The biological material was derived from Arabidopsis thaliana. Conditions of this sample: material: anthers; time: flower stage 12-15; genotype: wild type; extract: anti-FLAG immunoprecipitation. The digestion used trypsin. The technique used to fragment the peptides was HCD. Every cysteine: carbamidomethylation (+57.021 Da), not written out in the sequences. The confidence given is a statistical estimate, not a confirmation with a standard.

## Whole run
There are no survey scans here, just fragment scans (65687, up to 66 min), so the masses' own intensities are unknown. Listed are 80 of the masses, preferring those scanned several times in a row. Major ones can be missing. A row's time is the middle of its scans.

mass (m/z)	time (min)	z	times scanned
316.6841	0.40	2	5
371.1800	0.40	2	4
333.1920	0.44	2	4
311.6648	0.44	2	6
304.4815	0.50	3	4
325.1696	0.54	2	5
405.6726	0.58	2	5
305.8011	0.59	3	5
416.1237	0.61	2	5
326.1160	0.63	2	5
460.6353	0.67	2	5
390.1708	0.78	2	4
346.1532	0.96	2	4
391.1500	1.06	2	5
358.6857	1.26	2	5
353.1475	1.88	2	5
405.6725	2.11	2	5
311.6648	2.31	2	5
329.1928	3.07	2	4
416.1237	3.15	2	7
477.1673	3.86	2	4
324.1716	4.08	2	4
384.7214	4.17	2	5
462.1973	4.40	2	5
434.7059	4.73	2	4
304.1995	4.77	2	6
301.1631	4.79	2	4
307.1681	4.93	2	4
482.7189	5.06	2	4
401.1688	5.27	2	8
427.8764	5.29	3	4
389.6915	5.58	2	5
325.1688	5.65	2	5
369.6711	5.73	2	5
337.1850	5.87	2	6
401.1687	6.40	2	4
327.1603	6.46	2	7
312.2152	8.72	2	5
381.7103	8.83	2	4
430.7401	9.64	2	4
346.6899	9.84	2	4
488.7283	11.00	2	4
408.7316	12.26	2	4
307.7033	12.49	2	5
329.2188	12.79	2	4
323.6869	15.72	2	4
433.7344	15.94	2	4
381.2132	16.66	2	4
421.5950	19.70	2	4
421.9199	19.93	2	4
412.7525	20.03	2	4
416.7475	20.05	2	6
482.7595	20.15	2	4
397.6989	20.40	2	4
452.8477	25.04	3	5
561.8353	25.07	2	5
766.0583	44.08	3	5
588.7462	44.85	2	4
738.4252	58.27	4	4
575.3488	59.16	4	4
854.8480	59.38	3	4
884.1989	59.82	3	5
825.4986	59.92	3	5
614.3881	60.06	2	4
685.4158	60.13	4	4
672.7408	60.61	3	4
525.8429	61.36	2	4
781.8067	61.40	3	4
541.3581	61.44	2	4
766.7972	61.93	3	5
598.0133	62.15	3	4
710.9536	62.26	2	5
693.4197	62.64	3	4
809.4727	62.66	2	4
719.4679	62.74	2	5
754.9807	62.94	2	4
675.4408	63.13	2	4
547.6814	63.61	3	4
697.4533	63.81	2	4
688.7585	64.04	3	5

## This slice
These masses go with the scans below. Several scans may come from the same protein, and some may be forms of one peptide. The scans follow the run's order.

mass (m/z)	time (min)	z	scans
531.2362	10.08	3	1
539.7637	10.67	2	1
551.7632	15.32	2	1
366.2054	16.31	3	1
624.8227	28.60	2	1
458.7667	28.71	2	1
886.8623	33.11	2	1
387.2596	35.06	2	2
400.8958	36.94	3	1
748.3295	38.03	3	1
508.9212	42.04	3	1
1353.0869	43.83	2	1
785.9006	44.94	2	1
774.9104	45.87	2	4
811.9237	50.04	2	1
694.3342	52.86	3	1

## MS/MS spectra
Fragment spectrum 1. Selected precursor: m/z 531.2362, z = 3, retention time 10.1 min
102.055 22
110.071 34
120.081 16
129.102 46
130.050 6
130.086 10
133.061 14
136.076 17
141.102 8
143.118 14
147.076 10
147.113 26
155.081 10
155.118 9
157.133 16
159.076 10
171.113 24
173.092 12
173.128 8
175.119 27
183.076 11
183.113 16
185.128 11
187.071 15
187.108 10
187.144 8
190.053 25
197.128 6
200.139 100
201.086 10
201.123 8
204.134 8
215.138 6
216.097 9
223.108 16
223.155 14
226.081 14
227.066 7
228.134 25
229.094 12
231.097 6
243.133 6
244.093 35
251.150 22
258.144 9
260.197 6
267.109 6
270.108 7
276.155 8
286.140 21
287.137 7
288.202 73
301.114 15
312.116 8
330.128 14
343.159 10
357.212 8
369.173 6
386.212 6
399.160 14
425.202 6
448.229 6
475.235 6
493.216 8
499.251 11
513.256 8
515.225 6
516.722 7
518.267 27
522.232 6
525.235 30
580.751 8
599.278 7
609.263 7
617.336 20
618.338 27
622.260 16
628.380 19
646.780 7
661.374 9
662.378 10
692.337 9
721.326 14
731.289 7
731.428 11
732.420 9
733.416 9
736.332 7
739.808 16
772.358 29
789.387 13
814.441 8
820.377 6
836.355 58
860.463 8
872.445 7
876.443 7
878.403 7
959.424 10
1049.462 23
Peak assignments: none made
Shortlist: unassigned

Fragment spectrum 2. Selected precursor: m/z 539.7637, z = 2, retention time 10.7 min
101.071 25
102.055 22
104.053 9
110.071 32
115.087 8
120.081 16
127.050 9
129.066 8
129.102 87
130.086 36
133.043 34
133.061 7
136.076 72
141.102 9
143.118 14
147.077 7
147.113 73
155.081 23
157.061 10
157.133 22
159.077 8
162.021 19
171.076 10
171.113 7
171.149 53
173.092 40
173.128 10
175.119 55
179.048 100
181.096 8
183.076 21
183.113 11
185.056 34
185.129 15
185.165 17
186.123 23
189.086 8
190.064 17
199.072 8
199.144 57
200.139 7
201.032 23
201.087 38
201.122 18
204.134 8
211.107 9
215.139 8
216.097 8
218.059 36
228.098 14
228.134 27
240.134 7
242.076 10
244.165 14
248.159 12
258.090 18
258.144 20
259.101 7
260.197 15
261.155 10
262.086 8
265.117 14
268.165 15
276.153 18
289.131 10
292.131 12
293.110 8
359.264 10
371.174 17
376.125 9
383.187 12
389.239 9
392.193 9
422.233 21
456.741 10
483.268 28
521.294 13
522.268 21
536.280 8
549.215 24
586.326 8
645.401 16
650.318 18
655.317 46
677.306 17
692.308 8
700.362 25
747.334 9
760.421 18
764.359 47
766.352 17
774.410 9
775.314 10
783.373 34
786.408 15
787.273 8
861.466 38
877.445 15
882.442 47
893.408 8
Peak assignments: y1 at 147.113 | y2 at 260.197 | y3 at 359.264 | y7 at 760.421 | y8 at 861.466 | b2 at 218.059 | y1-H2O at 129.102 | y1-NH3 at 130.086 | y8-H2O^2 at 422.233 | a2 at 190.064 | immonium Q at 101.071 | immonium C(cam) at 133.043
Shortlist:
1) GCTDSAQVLK | 90%
Source protein: Ribulose bisphosphate carboxylase small subunit 1A, chloroplastic (RBCS-1A, P10795) (or a close relative)

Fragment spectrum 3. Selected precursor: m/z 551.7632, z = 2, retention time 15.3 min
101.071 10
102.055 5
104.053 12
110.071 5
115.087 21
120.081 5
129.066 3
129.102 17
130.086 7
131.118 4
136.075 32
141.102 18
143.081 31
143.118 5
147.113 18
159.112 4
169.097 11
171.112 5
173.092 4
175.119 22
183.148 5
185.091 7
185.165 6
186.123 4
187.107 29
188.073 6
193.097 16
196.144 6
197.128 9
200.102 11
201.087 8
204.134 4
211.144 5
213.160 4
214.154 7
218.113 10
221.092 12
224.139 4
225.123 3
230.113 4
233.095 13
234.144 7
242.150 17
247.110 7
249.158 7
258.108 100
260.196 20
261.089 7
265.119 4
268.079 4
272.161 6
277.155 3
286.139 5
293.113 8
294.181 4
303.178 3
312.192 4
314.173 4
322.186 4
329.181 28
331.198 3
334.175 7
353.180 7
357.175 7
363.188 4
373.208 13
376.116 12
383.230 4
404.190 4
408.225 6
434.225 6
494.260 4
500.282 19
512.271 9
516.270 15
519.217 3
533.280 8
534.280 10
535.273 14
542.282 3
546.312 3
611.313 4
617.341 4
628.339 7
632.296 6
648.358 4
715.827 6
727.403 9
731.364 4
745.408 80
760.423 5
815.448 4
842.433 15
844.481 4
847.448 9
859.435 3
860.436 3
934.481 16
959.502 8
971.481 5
Peak assignments: y1 at 175.119 | y4 at 500.282 | y5 at 628.339 | y6 at 727.403 | y7 at 842.433 | y8 at 971.481 | b2 at 261.089 | b3 at 376.116 | y5-NH3 at 611.313 | a2 at 233.095 | immonium Q at 101.071 | immonium E at 102.055 | immonium M at 104.053
Shortlist:
1) MEDVQPIDR | 90%
Source protein: Nuclear cap-binding protein subunit 1 (ABH1, Q9SIU2)

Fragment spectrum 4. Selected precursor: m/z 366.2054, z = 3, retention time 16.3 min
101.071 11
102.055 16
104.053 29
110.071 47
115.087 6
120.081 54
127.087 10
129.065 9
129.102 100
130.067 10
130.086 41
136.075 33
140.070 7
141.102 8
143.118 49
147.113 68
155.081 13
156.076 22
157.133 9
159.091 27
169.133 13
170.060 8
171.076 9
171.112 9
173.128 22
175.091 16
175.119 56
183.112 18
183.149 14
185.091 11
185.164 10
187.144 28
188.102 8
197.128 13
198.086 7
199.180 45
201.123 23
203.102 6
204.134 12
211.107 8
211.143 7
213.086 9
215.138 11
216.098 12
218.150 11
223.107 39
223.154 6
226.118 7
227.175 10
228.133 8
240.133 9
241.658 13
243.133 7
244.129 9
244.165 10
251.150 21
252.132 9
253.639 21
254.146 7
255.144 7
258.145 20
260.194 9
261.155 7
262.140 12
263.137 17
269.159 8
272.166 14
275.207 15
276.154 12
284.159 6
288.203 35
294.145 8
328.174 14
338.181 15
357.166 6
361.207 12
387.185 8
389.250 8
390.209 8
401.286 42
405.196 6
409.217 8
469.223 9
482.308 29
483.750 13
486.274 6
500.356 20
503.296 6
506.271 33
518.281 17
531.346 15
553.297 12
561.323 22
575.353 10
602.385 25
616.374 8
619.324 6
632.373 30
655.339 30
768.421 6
Peak assignments: y1 at 147.113 | y2 at 276.154 | y3 at 405.196 | y3^2 at 203.102 | y4 at 518.281 | y5 at 655.339 | y5^2 at 328.174 | y6 at 768.421 | b2 at 228.133 | y1-H2O at 129.102 | y1-NH3 at 130.086 | y2-H2O at 258.145 | y2-NH3^2 at 130.067 | y3-H2O at 387.185 | y8-NH3^2 at 483.750 | b2-NH3 at 211.107 | immonium E at 102.055 | immonium H at 110.071
Shortlist:
1) LNTIHLEEK | 99%
Source protein: Clathrin light chain 1 (At2g20760, Q9SKU1)

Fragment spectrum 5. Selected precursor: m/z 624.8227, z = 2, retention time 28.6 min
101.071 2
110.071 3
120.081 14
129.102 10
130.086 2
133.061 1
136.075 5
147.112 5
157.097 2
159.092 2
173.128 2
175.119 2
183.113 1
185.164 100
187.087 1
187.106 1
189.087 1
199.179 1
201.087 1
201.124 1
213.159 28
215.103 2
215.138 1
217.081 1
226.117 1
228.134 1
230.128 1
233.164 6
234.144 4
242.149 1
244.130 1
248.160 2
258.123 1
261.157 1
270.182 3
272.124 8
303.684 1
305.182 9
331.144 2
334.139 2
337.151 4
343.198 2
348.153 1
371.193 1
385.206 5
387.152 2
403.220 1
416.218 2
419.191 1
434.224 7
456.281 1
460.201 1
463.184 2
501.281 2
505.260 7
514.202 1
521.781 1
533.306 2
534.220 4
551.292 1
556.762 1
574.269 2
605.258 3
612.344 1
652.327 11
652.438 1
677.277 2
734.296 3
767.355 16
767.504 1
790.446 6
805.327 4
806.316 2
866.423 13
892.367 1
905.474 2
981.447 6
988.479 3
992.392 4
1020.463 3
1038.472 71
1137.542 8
Peak assignments: y1 at 147.112 | y2 at 248.160 | y5 at 612.344 | y8 at 988.479 | y9^2 at 551.292 | b2 at 261.157 | y1-H2O at 129.102 | y1-NH3 at 130.086 | a2 at 233.164 | immonium Q at 101.071 | immonium H at 110.071 | immonium F at 120.081
Shortlist:
1) FLDNFHVQTK | 90%
Source protein: Sodium/calcium exchanger NCL (NCL, Q8L636)
Probable co-eluting peptide: LVGDVDFAEASK (2+), giving b2 at 213.159 | y2 at 234.144 | b3 at 270.182 | y3 at 305.182 | b4 at 385.206 | y4 at 434.224 | y5 at 505.260 | y6 at 652.327 | y7 at 767.355 | y8 at 866.423 | y9 at 981.447 | y10 at 1038.472 | y11 at 1137.542

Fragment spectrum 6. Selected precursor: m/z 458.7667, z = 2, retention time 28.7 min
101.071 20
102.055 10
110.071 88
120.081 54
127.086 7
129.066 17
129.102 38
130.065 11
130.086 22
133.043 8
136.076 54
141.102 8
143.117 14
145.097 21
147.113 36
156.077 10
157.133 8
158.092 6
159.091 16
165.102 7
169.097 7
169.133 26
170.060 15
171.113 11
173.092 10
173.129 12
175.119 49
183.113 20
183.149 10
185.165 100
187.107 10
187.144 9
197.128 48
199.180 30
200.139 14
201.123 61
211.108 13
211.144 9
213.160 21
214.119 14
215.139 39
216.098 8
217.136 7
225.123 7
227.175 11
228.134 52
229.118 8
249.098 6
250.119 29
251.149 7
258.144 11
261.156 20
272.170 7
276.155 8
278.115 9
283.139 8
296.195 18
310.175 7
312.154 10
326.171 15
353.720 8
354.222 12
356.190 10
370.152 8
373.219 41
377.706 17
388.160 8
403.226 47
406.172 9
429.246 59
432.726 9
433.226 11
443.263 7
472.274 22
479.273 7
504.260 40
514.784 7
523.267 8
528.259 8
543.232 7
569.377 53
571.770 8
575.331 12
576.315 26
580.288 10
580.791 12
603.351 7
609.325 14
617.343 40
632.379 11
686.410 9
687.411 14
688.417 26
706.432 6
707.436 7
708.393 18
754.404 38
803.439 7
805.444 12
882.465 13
Peak assignments: y1 at 147.113 | y2 at 261.156 | y4 at 429.246 | y5 at 576.315 | y7 at 803.439 | b2 at 228.134 | y1-H2O at 129.102 | y1-NH3 at 130.086 | b2-NH3 at 211.108 | a2 at 200.139 | immonium F at 120.081
Shortlist:
1) LNIFPANK | 99%
Source protein: Nuclear cap-binding protein subunit 1 (ABH1, Q9SIU2)
Probable co-eluting peptide: LVNYQHLMPTR (3+), giving y1 at 175.119 | b2 at 213.160 | y3 at 373.219 | y4 at 504.260 | y5 at 617.343 | y6 at 754.404 | y7 at 882.465

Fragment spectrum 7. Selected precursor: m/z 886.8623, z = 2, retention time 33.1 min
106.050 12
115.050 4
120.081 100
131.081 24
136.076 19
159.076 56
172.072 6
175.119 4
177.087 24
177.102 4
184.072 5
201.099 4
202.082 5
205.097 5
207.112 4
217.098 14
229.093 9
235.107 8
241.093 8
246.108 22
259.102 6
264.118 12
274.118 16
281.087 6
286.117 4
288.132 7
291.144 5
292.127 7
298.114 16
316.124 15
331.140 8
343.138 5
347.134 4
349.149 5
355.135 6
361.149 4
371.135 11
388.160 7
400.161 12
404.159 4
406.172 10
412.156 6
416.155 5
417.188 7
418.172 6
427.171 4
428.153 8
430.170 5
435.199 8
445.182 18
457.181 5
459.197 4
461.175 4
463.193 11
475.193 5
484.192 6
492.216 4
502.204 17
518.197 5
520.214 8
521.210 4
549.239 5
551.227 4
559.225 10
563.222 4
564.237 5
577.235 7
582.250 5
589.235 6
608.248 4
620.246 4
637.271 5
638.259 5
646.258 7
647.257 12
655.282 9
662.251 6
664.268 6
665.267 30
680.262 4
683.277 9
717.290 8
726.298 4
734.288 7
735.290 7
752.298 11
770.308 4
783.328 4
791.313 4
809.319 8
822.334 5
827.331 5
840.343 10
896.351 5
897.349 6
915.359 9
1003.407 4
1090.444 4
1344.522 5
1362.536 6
Peak assignments: y1 at 106.050 | y2 at 177.087 | y3 at 264.118 | y7 at 582.250 | y9 at 726.298 | y10 at 783.328 | y11 at 840.343 | y12 at 1003.407 | y13 at 1090.444 | b2 at 115.050 | b3 at 172.072 | b4 at 229.093 | b5 at 316.124 | b6 at 463.193 | b7 at 520.214 | b8 at 683.277 | b9 at 770.308 | b17 at 1362.536 | y2-H2O at 159.076 | y3-H2O at 246.108 | y7-H2O at 564.237 | y11-H2O at 822.334 | b5-H2O at 298.114 | b6-H2O at 445.182 | b7-H2O at 502.204 | b8-H2O at 665.267 | b9-H2O at 752.298 | b10-H2O at 915.359 | b17-H2O at 1344.522 | a4 at 201.099 | a5 at 288.132 | a6 at 435.199 | a7 at 492.216 | a8 at 655.282 | FG-CO internal at 177.102 | GGS-H2O internal at 184.072 | GGS internal at 202.082 | FG internal at 205.097 | SF-CO internal at 207.112 | SF-H2O internal at 217.098 | SF internal at 235.107 | GGGS internal at 259.102 | GSF-H2O internal at 274.118 | GSF internal at 292.127 | GGSF internal at 349.149 | immonium F at 120.081 | immonium Y at 136.076
Shortlist:
1) GGGGSFGYSYGGGSGGGFSAS | 99%
Source protein: Keratin, type I cytoskeletal 9 (KRT9, P35527, Homo sapiens) (or a close relative), a common contaminant

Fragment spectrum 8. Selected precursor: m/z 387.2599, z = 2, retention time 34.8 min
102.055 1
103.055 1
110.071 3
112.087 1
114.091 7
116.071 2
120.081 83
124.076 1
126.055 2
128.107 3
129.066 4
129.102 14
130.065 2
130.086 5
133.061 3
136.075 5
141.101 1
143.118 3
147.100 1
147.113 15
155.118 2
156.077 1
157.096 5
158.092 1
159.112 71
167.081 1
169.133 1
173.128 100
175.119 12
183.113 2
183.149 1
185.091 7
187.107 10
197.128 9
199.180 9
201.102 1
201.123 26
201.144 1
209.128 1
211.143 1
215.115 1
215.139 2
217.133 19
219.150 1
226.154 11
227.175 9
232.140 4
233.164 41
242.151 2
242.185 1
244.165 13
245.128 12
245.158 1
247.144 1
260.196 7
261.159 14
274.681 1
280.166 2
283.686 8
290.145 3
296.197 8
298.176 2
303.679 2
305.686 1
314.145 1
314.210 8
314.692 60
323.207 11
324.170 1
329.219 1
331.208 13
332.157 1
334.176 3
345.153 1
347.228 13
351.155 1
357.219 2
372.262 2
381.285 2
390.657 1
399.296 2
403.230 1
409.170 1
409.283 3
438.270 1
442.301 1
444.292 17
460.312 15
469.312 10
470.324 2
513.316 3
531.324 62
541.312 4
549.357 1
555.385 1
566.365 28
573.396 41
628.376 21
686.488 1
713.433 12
Peak assignments: y1 at 147.113 | y2 at 260.196 | y3 at 347.228 | y4 at 460.312 | y5 at 573.396 | b2 at 201.123 | b3 at 314.210 | y1-H2O at 129.102 | y1-NH3 at 130.086 | y2-H2O at 242.185 | y3-H2O at 329.219 | y4-H2O at 442.301 | y5-H2O at 555.385 | b2-H2O at 183.113 | b3-H2O at 296.197 | b4-H2O at 409.283 | a2 at 173.128
Shortlist:
1) SLLLSIK | 85%
2) SLILSLK | 5%
Source protein: Keratin, type I cytoskeletal 9 (KRT9, P35527, Homo sapiens) (or a close relative), a common contaminant

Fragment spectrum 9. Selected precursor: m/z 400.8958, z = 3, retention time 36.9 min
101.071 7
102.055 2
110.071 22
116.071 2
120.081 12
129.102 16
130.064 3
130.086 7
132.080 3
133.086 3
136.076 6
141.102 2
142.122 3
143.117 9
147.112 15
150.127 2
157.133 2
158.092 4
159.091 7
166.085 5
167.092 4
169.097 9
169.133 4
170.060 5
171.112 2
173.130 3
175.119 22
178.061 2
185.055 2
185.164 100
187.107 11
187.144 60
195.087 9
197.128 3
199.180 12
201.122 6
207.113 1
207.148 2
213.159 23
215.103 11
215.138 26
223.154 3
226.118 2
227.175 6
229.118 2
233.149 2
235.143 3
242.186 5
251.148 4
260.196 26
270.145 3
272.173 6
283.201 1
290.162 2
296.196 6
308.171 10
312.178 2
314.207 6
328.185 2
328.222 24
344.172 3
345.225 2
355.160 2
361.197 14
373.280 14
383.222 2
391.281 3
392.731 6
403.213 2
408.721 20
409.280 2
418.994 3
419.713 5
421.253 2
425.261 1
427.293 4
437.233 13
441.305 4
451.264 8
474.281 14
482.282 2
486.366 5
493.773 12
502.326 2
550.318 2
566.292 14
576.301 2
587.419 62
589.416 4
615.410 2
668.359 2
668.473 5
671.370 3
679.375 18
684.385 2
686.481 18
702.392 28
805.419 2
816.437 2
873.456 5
Peak assignments: y1 at 175.119 | y7 at 816.437 | y7^2 at 408.721 | y8 at 873.456 | y8^2 at 437.233 | y9^2 at 493.773 | y10^2 at 550.318 | b2 at 215.138 | b3 at 328.222 | y1-NH3 at 158.092 | b2-H2O at 197.128 | a2 at 187.144 | immonium E at 102.055
Shortlist:
1) TLIGAGEVRER | 55%
Source protein: Putative retroelement pol polyprotein (At2g06840, Q9ZVE4), if the peptide is right

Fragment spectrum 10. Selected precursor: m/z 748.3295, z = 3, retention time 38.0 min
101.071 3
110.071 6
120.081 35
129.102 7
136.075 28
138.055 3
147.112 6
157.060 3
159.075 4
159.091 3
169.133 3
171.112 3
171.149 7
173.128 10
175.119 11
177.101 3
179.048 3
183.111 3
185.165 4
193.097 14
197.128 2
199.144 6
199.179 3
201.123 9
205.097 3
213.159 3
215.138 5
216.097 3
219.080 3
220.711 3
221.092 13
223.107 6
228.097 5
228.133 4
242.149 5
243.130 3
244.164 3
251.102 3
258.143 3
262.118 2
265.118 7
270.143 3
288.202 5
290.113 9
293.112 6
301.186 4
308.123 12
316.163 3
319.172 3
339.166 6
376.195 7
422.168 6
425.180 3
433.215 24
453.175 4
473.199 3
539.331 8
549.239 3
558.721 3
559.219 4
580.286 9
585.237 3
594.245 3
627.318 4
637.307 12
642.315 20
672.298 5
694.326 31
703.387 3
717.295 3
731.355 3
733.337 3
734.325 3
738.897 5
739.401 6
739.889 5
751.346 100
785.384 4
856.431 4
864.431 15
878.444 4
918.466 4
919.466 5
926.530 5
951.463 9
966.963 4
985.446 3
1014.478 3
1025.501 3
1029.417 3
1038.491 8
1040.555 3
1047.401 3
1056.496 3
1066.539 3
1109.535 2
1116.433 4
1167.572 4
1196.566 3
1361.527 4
Peak assignments: y1 at 175.119 | y3 at 319.172 | y4 at 376.195 | y5 at 433.215 | y6 at 580.286 | y7 at 637.307 | y8 at 694.326 | y9 at 751.346 | y10 at 864.431 | y11 at 951.463 | y12 at 1038.491 | y13 at 1109.535 | y14 at 1196.566 | b2 at 221.092 | b3 at 308.123 | b6 at 585.237 | y9-H2O at 733.337 | y9-NH3 at 734.325 | b3-H2O at 290.113 | b4-H2O at 453.175 | b12-H2O at 1029.417 | b13-H2O at 1116.433 | b16-H2O at 1361.527 | a2 at 193.097 | SA internal at 159.075 | LG internal at 171.112 | SL-CO internal at 173.128 | GF-CO internal at 177.101 | SL-H2O internal at 183.111 | SL internal at 201.123 | GF internal at 205.097 | YS-CO internal at 223.107 | LGG internal at 228.133 | YS internal at 251.102 | SLG internal at 258.143 | GGF internal at 262.118 | immonium F at 120.081 | immonium Y at 136.075
Shortlist:
1) GYSYGGGSGGGFSASSLGGGFGGGSR | 99%
Source protein: Keratin, type I cytoskeletal 9 (KRT9, P35527, Homo sapiens) (or a close relative), a common contaminant

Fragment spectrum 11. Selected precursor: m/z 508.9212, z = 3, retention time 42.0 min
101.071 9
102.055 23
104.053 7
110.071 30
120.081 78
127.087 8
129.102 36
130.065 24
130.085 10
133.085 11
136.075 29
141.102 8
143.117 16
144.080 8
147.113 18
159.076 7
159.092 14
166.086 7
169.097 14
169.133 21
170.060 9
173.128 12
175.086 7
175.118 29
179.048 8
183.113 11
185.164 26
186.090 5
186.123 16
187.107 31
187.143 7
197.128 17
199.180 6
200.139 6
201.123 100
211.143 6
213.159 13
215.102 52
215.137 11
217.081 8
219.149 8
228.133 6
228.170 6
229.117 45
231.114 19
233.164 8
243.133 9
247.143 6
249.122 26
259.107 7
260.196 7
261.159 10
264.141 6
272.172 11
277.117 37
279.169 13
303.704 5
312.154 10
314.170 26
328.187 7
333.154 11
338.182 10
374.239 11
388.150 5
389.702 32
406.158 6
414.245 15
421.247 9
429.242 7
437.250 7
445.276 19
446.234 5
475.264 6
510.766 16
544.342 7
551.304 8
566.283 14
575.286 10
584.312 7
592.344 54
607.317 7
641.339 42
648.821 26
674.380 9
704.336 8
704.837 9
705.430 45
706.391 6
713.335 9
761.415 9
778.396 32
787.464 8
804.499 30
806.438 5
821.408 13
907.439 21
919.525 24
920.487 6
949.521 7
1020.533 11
Peak assignments: y1 at 175.118 | y2 at 338.182 | y3 at 437.250 | y4 at 584.312 | y5 at 641.339 | y6 at 778.396 | y6^2 at 389.702 | y7 at 907.439 | y8^2 at 510.766 | y9^2 at 575.286 | y10^2 at 648.821 | y11^2 at 713.335 | b2 at 229.117 | y9-H2O^2 at 566.283 | y11-H2O^2 at 704.336 | a2 at 201.123 | EFE-H2O internal at 388.150 | EFE internal at 406.158 | immonium E at 102.055 | immonium H at 110.071 | immonium F at 120.081 | immonium Y at 136.075 | y11-H2O^2 isotope at 704.837
Shortlist:
1) VEFELEHGFVYR | 99%
Source protein: Ribulose bisphosphate carboxylase small subunit 1A, chloroplastic (RBCS-1A, P10795) (or a close relative)

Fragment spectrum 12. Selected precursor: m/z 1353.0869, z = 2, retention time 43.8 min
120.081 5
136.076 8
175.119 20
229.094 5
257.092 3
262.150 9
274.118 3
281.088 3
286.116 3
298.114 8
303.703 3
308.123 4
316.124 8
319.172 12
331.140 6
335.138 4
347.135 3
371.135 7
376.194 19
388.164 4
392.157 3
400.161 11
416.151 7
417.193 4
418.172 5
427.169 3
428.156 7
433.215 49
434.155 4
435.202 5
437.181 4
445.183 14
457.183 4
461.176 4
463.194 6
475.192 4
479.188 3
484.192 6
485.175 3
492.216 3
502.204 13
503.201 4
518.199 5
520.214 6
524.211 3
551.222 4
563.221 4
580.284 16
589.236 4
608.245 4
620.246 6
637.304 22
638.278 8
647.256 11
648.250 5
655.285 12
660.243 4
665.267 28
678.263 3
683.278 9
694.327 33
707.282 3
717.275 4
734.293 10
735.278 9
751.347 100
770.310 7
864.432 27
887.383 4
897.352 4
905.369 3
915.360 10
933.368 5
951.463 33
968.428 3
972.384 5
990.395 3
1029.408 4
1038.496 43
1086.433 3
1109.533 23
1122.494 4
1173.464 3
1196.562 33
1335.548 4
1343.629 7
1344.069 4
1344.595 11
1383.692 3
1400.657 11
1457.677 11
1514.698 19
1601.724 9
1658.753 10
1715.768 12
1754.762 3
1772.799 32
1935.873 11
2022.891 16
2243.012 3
Compared with scan 10, this peptide measures about 462.19 Da heavier. Recurring here: that scan's y7, y8, y9, y10, y11, y12, y13 and y14. Shifted by that mass: scan 10's b2 to 683.278 (b8 here), b3 to 770.310 (b9 here).
Peak assignments: y1 at 175.119 | y2 at 262.150 | y3 at 319.172 | y4 at 376.194 | y5 at 433.215 | y6 at 580.284 | y7 at 637.304 | y8 at 694.327 | y9 at 751.347 | y10 at 864.432 | y11 at 951.463 | y12 at 1038.496 | y13 at 1109.533 | y14 at 1196.562 | y15 at 1343.629 | y16 at 1400.657 | y17 at 1457.677 | y18 at 1514.698 | y19 at 1601.724 | y20 at 1658.753 | y21 at 1715.768 | y22 at 1772.799 | y23 at 1935.873 | y23^2 at 968.428 | y24 at 2022.891 | b4 at 229.094 | b5 at 316.124 | b6 at 463.194 | b7 at 520.214 | b8 at 683.278 | b9 at 770.310 | b10 at 933.368 | b11 at 990.395 | b5-H2O at 298.114 | b6-H2O at 445.183 | b7-H2O at 502.204 | b8-H2O at 665.267 | b10-H2O at 915.360 | b11-H2O at 972.384 | b12-H2O at 1029.408 | b13-H2O at 1086.433 | b14-H2O at 1173.464 | a8 at 655.285 | p-H2O^2 at 1344.069 | GYS internal at 308.123 | YGGG internal at 335.138 | immonium F at 120.081 | immonium Y at 136.076
Shortlist:
1) GGGGSFGYSYGGGSGGGFSASSLGGGFGGGSR | 99%
Source protein: Keratin, type I cytoskeletal 9 (KRT9, P35527, Homo sapiens) (or a close relative), a common contaminant

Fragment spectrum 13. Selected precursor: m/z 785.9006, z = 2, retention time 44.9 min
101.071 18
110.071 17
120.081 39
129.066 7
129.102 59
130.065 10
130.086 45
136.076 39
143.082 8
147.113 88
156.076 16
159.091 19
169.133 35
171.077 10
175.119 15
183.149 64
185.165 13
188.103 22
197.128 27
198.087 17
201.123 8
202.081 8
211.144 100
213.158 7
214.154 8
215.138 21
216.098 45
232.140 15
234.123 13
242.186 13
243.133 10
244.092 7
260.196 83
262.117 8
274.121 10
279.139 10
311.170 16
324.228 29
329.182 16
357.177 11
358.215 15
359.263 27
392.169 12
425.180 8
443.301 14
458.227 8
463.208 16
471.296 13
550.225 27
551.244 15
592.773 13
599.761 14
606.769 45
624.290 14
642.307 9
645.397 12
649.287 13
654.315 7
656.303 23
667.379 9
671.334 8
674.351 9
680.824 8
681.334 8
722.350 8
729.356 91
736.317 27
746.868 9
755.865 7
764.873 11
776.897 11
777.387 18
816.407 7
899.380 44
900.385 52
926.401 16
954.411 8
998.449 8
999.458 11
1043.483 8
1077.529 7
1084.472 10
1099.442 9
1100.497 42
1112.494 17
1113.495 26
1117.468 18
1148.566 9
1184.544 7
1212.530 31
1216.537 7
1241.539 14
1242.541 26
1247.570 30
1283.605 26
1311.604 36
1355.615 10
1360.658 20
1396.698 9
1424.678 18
Against scan 2, this peptide measures about 492.27 Da heavier. Recurring here: that scan's y1, y2 and y3.
Peak assignments: y1 at 147.113 | y2 at 260.196 | y3 at 359.263 | y6 at 645.397 | y9 at 1043.483 | y10 at 1100.497 | y11 at 1247.570 | y11^2 at 624.290 | y12 at 1360.658 | y12^2 at 680.824 | y13^2 at 729.356 | b2 at 211.144 | b3 at 324.228 | b4 at 471.296 | b8 at 926.401 | b10 at 1084.472 | b11 at 1212.530 | b12 at 1311.604 | b13 at 1424.678 | y1-H2O at 129.102 | y1-NH3 at 130.086 | y2-H2O at 242.186 | a2 at 183.149 | a4 at 443.301 | a12 at 1283.605 | p-H2O^2 at 776.897 | p-NH3^2 at 777.387 | VL-CO internal at 185.165 | VL internal at 213.158 | PLF internal at 358.215 | immonium Q at 101.071 | immonium F at 120.081
Shortlist:
1) LPLFGCTDSAQVLK with a sodium ion in place of a proton (+21.982 Da); the site is not settled | 90%
Source protein: Ribulose bisphosphate carboxylase small subunit 1A, chloroplastic (RBCS-1A, P10795) (or a close relative)

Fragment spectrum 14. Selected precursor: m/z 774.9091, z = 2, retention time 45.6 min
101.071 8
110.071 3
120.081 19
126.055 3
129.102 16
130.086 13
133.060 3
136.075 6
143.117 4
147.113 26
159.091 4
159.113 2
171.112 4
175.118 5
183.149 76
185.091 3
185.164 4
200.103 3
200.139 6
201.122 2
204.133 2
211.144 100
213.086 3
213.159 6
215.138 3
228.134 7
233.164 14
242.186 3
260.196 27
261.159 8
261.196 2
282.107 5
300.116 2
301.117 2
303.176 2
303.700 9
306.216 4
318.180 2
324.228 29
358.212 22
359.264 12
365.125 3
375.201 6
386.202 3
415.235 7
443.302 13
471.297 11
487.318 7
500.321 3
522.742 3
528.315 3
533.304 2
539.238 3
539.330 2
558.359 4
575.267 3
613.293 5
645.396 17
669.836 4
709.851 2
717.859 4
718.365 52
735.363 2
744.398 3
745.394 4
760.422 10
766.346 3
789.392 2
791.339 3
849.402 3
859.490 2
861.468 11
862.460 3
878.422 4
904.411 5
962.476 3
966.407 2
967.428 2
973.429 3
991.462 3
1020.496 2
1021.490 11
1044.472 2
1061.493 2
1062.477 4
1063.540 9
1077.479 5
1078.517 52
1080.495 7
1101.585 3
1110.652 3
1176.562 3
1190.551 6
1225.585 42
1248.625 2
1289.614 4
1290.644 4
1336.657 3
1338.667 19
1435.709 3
Against scan 13, this peptide measures about 21.98 Da lighter. The peaks in common include scan 13's b2, b3, b4, y1, y2, y3 and y6. Shifted by that mass: that scan's b8 to 904.411, b10 to 1062.477, b11 to 1190.551, b12 to 1289.614, y9 to 1021.490.
Peak assignments: y1 at 147.113 | y2 at 260.196 | y3 at 359.264 | y4 at 487.318 | y5 at 558.359 | y6 at 645.396 | y7 at 760.422 | y8 at 861.468 | y9 at 1021.490 | y10 at 1078.517 | y11 at 1225.585 | y11^2 at 613.293 | y12 at 1338.667 | y12^2 at 669.836 | y13 at 1435.709 | y13^2 at 718.365 | b2 at 211.144 | b3 at 324.228 | b4 at 471.297 | b5 at 528.315 | b7 at 789.392 | b8 at 904.411 | b9 at 991.462 | b10 at 1062.477 | b11 at 1190.551 | b12 at 1289.614 | y1-H2O at 129.102 | y1-NH3 at 130.086 | y2-H2O at 242.186 | y10-NH3 at 1061.493 | y13-NH3^2 at 709.851 | b3-H2O at 306.216 | b9-H2O at 973.429 | b10-H2O at 1044.472 | a2 at 183.149 | a4 at 443.302 | a5 at 500.321 | VL-CO internal at 185.164 | AQ internal at 200.103 | QV-CO internal at 200.139 | VL internal at 213.159 | QV internal at 228.134 | LF-CO internal at 233.164 | LF internal at 261.159 | LFG internal at 318.180 | PLF internal at 358.212 | FGC internal at 365.125 | SAQV internal at 386.202 | PLFG internal at 415.235 | PLFGC internal at 575.267 | immonium Q at 101.071 | immonium F at 120.081
Shortlist:
1) LPLFGCTDSAQVLK | 99%
Source protein: Ribulose bisphosphate carboxylase small subunit 1A, chloroplastic (RBCS-1A, P10795) (or a close relative)

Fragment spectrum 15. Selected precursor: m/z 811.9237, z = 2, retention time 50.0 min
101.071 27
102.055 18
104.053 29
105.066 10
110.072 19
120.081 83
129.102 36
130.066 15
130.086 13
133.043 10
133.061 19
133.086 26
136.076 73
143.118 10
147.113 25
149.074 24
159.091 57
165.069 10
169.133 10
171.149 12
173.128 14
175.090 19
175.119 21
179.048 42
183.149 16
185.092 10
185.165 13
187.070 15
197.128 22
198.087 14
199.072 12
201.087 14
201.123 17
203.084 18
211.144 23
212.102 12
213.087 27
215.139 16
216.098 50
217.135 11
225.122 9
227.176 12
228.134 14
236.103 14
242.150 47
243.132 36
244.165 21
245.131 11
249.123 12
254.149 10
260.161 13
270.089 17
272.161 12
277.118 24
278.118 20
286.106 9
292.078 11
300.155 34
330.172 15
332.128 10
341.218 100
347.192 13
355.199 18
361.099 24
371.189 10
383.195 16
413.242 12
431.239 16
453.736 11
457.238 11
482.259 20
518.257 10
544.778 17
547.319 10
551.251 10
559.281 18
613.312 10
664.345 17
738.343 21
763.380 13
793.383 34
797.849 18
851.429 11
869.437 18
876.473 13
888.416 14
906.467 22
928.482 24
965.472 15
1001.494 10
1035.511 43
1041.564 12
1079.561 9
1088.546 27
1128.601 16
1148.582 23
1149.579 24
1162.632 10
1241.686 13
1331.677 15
Peak assignments: y2 at 260.161 | y3 at 347.192 | b5 at 551.251 | b6 at 664.345 | b7 at 793.383 | b8 at 906.467 | b8^2 at 453.736 | b9 at 1035.511 | b9^2 at 518.257 | b10 at 1148.582 | y2-H2O at 242.150 | y2-NH3 at 243.132 | y4-H2O at 457.238 | immonium Q at 101.071 | immonium E at 102.055 | immonium H at 110.072 | b10 isotope at 1149.579
Shortlist:
1) HGVQELEIELQSQL | 90%
Source protein: Keratin, type I cytoskeletal 9 (KRT9, P35527, Homo sapiens) (or a close relative), a common contaminant

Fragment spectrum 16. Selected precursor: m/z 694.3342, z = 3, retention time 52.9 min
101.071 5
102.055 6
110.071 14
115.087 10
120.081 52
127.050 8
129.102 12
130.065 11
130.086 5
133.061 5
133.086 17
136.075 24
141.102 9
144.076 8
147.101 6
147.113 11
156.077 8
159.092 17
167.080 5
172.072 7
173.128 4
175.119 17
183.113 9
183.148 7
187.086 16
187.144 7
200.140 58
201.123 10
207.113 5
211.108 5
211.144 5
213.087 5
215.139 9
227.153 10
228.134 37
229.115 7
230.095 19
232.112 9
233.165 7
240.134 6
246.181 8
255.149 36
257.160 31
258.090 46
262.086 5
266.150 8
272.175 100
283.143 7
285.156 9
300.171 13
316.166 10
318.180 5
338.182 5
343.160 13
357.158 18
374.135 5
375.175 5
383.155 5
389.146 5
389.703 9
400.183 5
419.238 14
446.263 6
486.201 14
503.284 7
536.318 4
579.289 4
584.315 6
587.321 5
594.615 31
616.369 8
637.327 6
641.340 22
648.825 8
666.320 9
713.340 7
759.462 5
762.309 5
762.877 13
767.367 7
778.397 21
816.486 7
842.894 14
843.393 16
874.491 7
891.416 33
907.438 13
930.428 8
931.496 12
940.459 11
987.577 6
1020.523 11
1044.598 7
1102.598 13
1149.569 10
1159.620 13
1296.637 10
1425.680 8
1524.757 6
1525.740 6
Relative to scan 11, this peptide measures about 556.24 Da heavier. Recurring here: that scan's y2, y4, y5, y6, y6^2, y7, y10^2 and y11^2.
Peak assignments: y1 at 175.119 | y2 at 338.182 | y4 at 584.315 | y5 at 641.340 | y6 at 778.397 | y6^2 at 389.703 | y7 at 907.438 | y8 at 1020.523 | y9 at 1149.569 | y10 at 1296.637 | y10^2 at 648.825 | y11 at 1425.680 | y11^2 at 713.340 | y12 at 1524.757 | y12^2 at 762.877 | y13^2 at 842.894 | y14^2 at 891.416 | y14^3 at 594.615 | b2 at 300.171 | y3-H2O at 419.238 | a2 at 272.175 | PCV internal at 357.158 | CVE internal at 389.146 | PCVE internal at 486.201 | PCVEFE internal at 762.309 | immonium E at 102.055 | immonium H at 110.071 | immonium F at 120.081 | immonium Y at 136.075 | immonium W at 159.092 | y13^2 isotope at 843.393
Shortlist:
1) WIPCVEFELEHGFVYR | 99%
Source protein: Ribulose bisphosphate carboxylase small subunit 1A, chloroplastic (RBCS-1A, P10795) (or a close relative)

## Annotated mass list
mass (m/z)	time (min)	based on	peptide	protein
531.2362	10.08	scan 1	unlabelled	-
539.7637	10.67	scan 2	GCTDSAQVLK	RBCS-1A (or a close relative)
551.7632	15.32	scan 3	MEDVQPIDR	ABH1
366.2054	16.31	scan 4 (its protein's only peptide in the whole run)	LNTIHLEEK	At2g20760 (rests on one peptide)
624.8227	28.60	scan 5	FLDNFHVQTK	NCL
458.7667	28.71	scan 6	LNIFPANK	ABH1
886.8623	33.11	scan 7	GGGGSFGYSYGGGSGGGFSAS	KRT9 of Homo sapiens (or a close relative), a contaminant
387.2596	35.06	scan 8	SLLLSIK	KRT9 of Homo sapiens (or a close relative), a contaminant
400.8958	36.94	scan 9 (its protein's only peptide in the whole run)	TLIGAGEVRER (uncertain)	Putative retroelement pol polyprotein (Q9ZVE4), if the peptide is right (rests on one peptide)
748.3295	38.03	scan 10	GYSYGGGSGGGFSASSLGGGFGGGSR	KRT9 of Homo sapiens (or a close relative), a contaminant
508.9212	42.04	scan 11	VEFELEHGFVYR	RBCS-1A (or a close relative)
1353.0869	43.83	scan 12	GGGGSFGYSYGGGSGGGFSASSLGGGFGGGSR	KRT9 of Homo sapiens (or a close relative), a contaminant
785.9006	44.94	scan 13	LPLFGCTDSAQVLK plus a sodium ion in place of a proton (+21.982 Da), site not determined	RBCS-1A (or a close relative)
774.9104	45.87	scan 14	LPLFGCTDSAQVLK	RBCS-1A (or a close relative)
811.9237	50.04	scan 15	HGVQELEIELQSQL	KRT9 of Homo sapiens (or a close relative), a contaminant
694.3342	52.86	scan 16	WIPCVEFELEHGFVYR	RBCS-1A (or a close relative)

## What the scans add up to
- Scans 2, 11, 13, 14 and 16: 4 peptides of Ribulose bisphosphate carboxylase small subunit 1A, chloroplastic (RBCS-1A, P10795). These scans cover residues 93-108 and 127-140 of its 180 residues. Each could also come from a close relative.
- Scans 3 and 6: 2 peptides of Nuclear cap-binding protein subunit 1 (ABH1, Q9SIU2). These scans cover residues 294-310 of its 848 residues.
- Scans 7, 8, 10, 12 and 15: 5 peptides of Keratin, type I cytoskeletal 9 (KRT9, P35527, Homo sapiens), a common contaminant. These scans cover residues 64-95, 375-388 and 438-444 of its 623 residues. 1 of the peptides could also come from a close relative.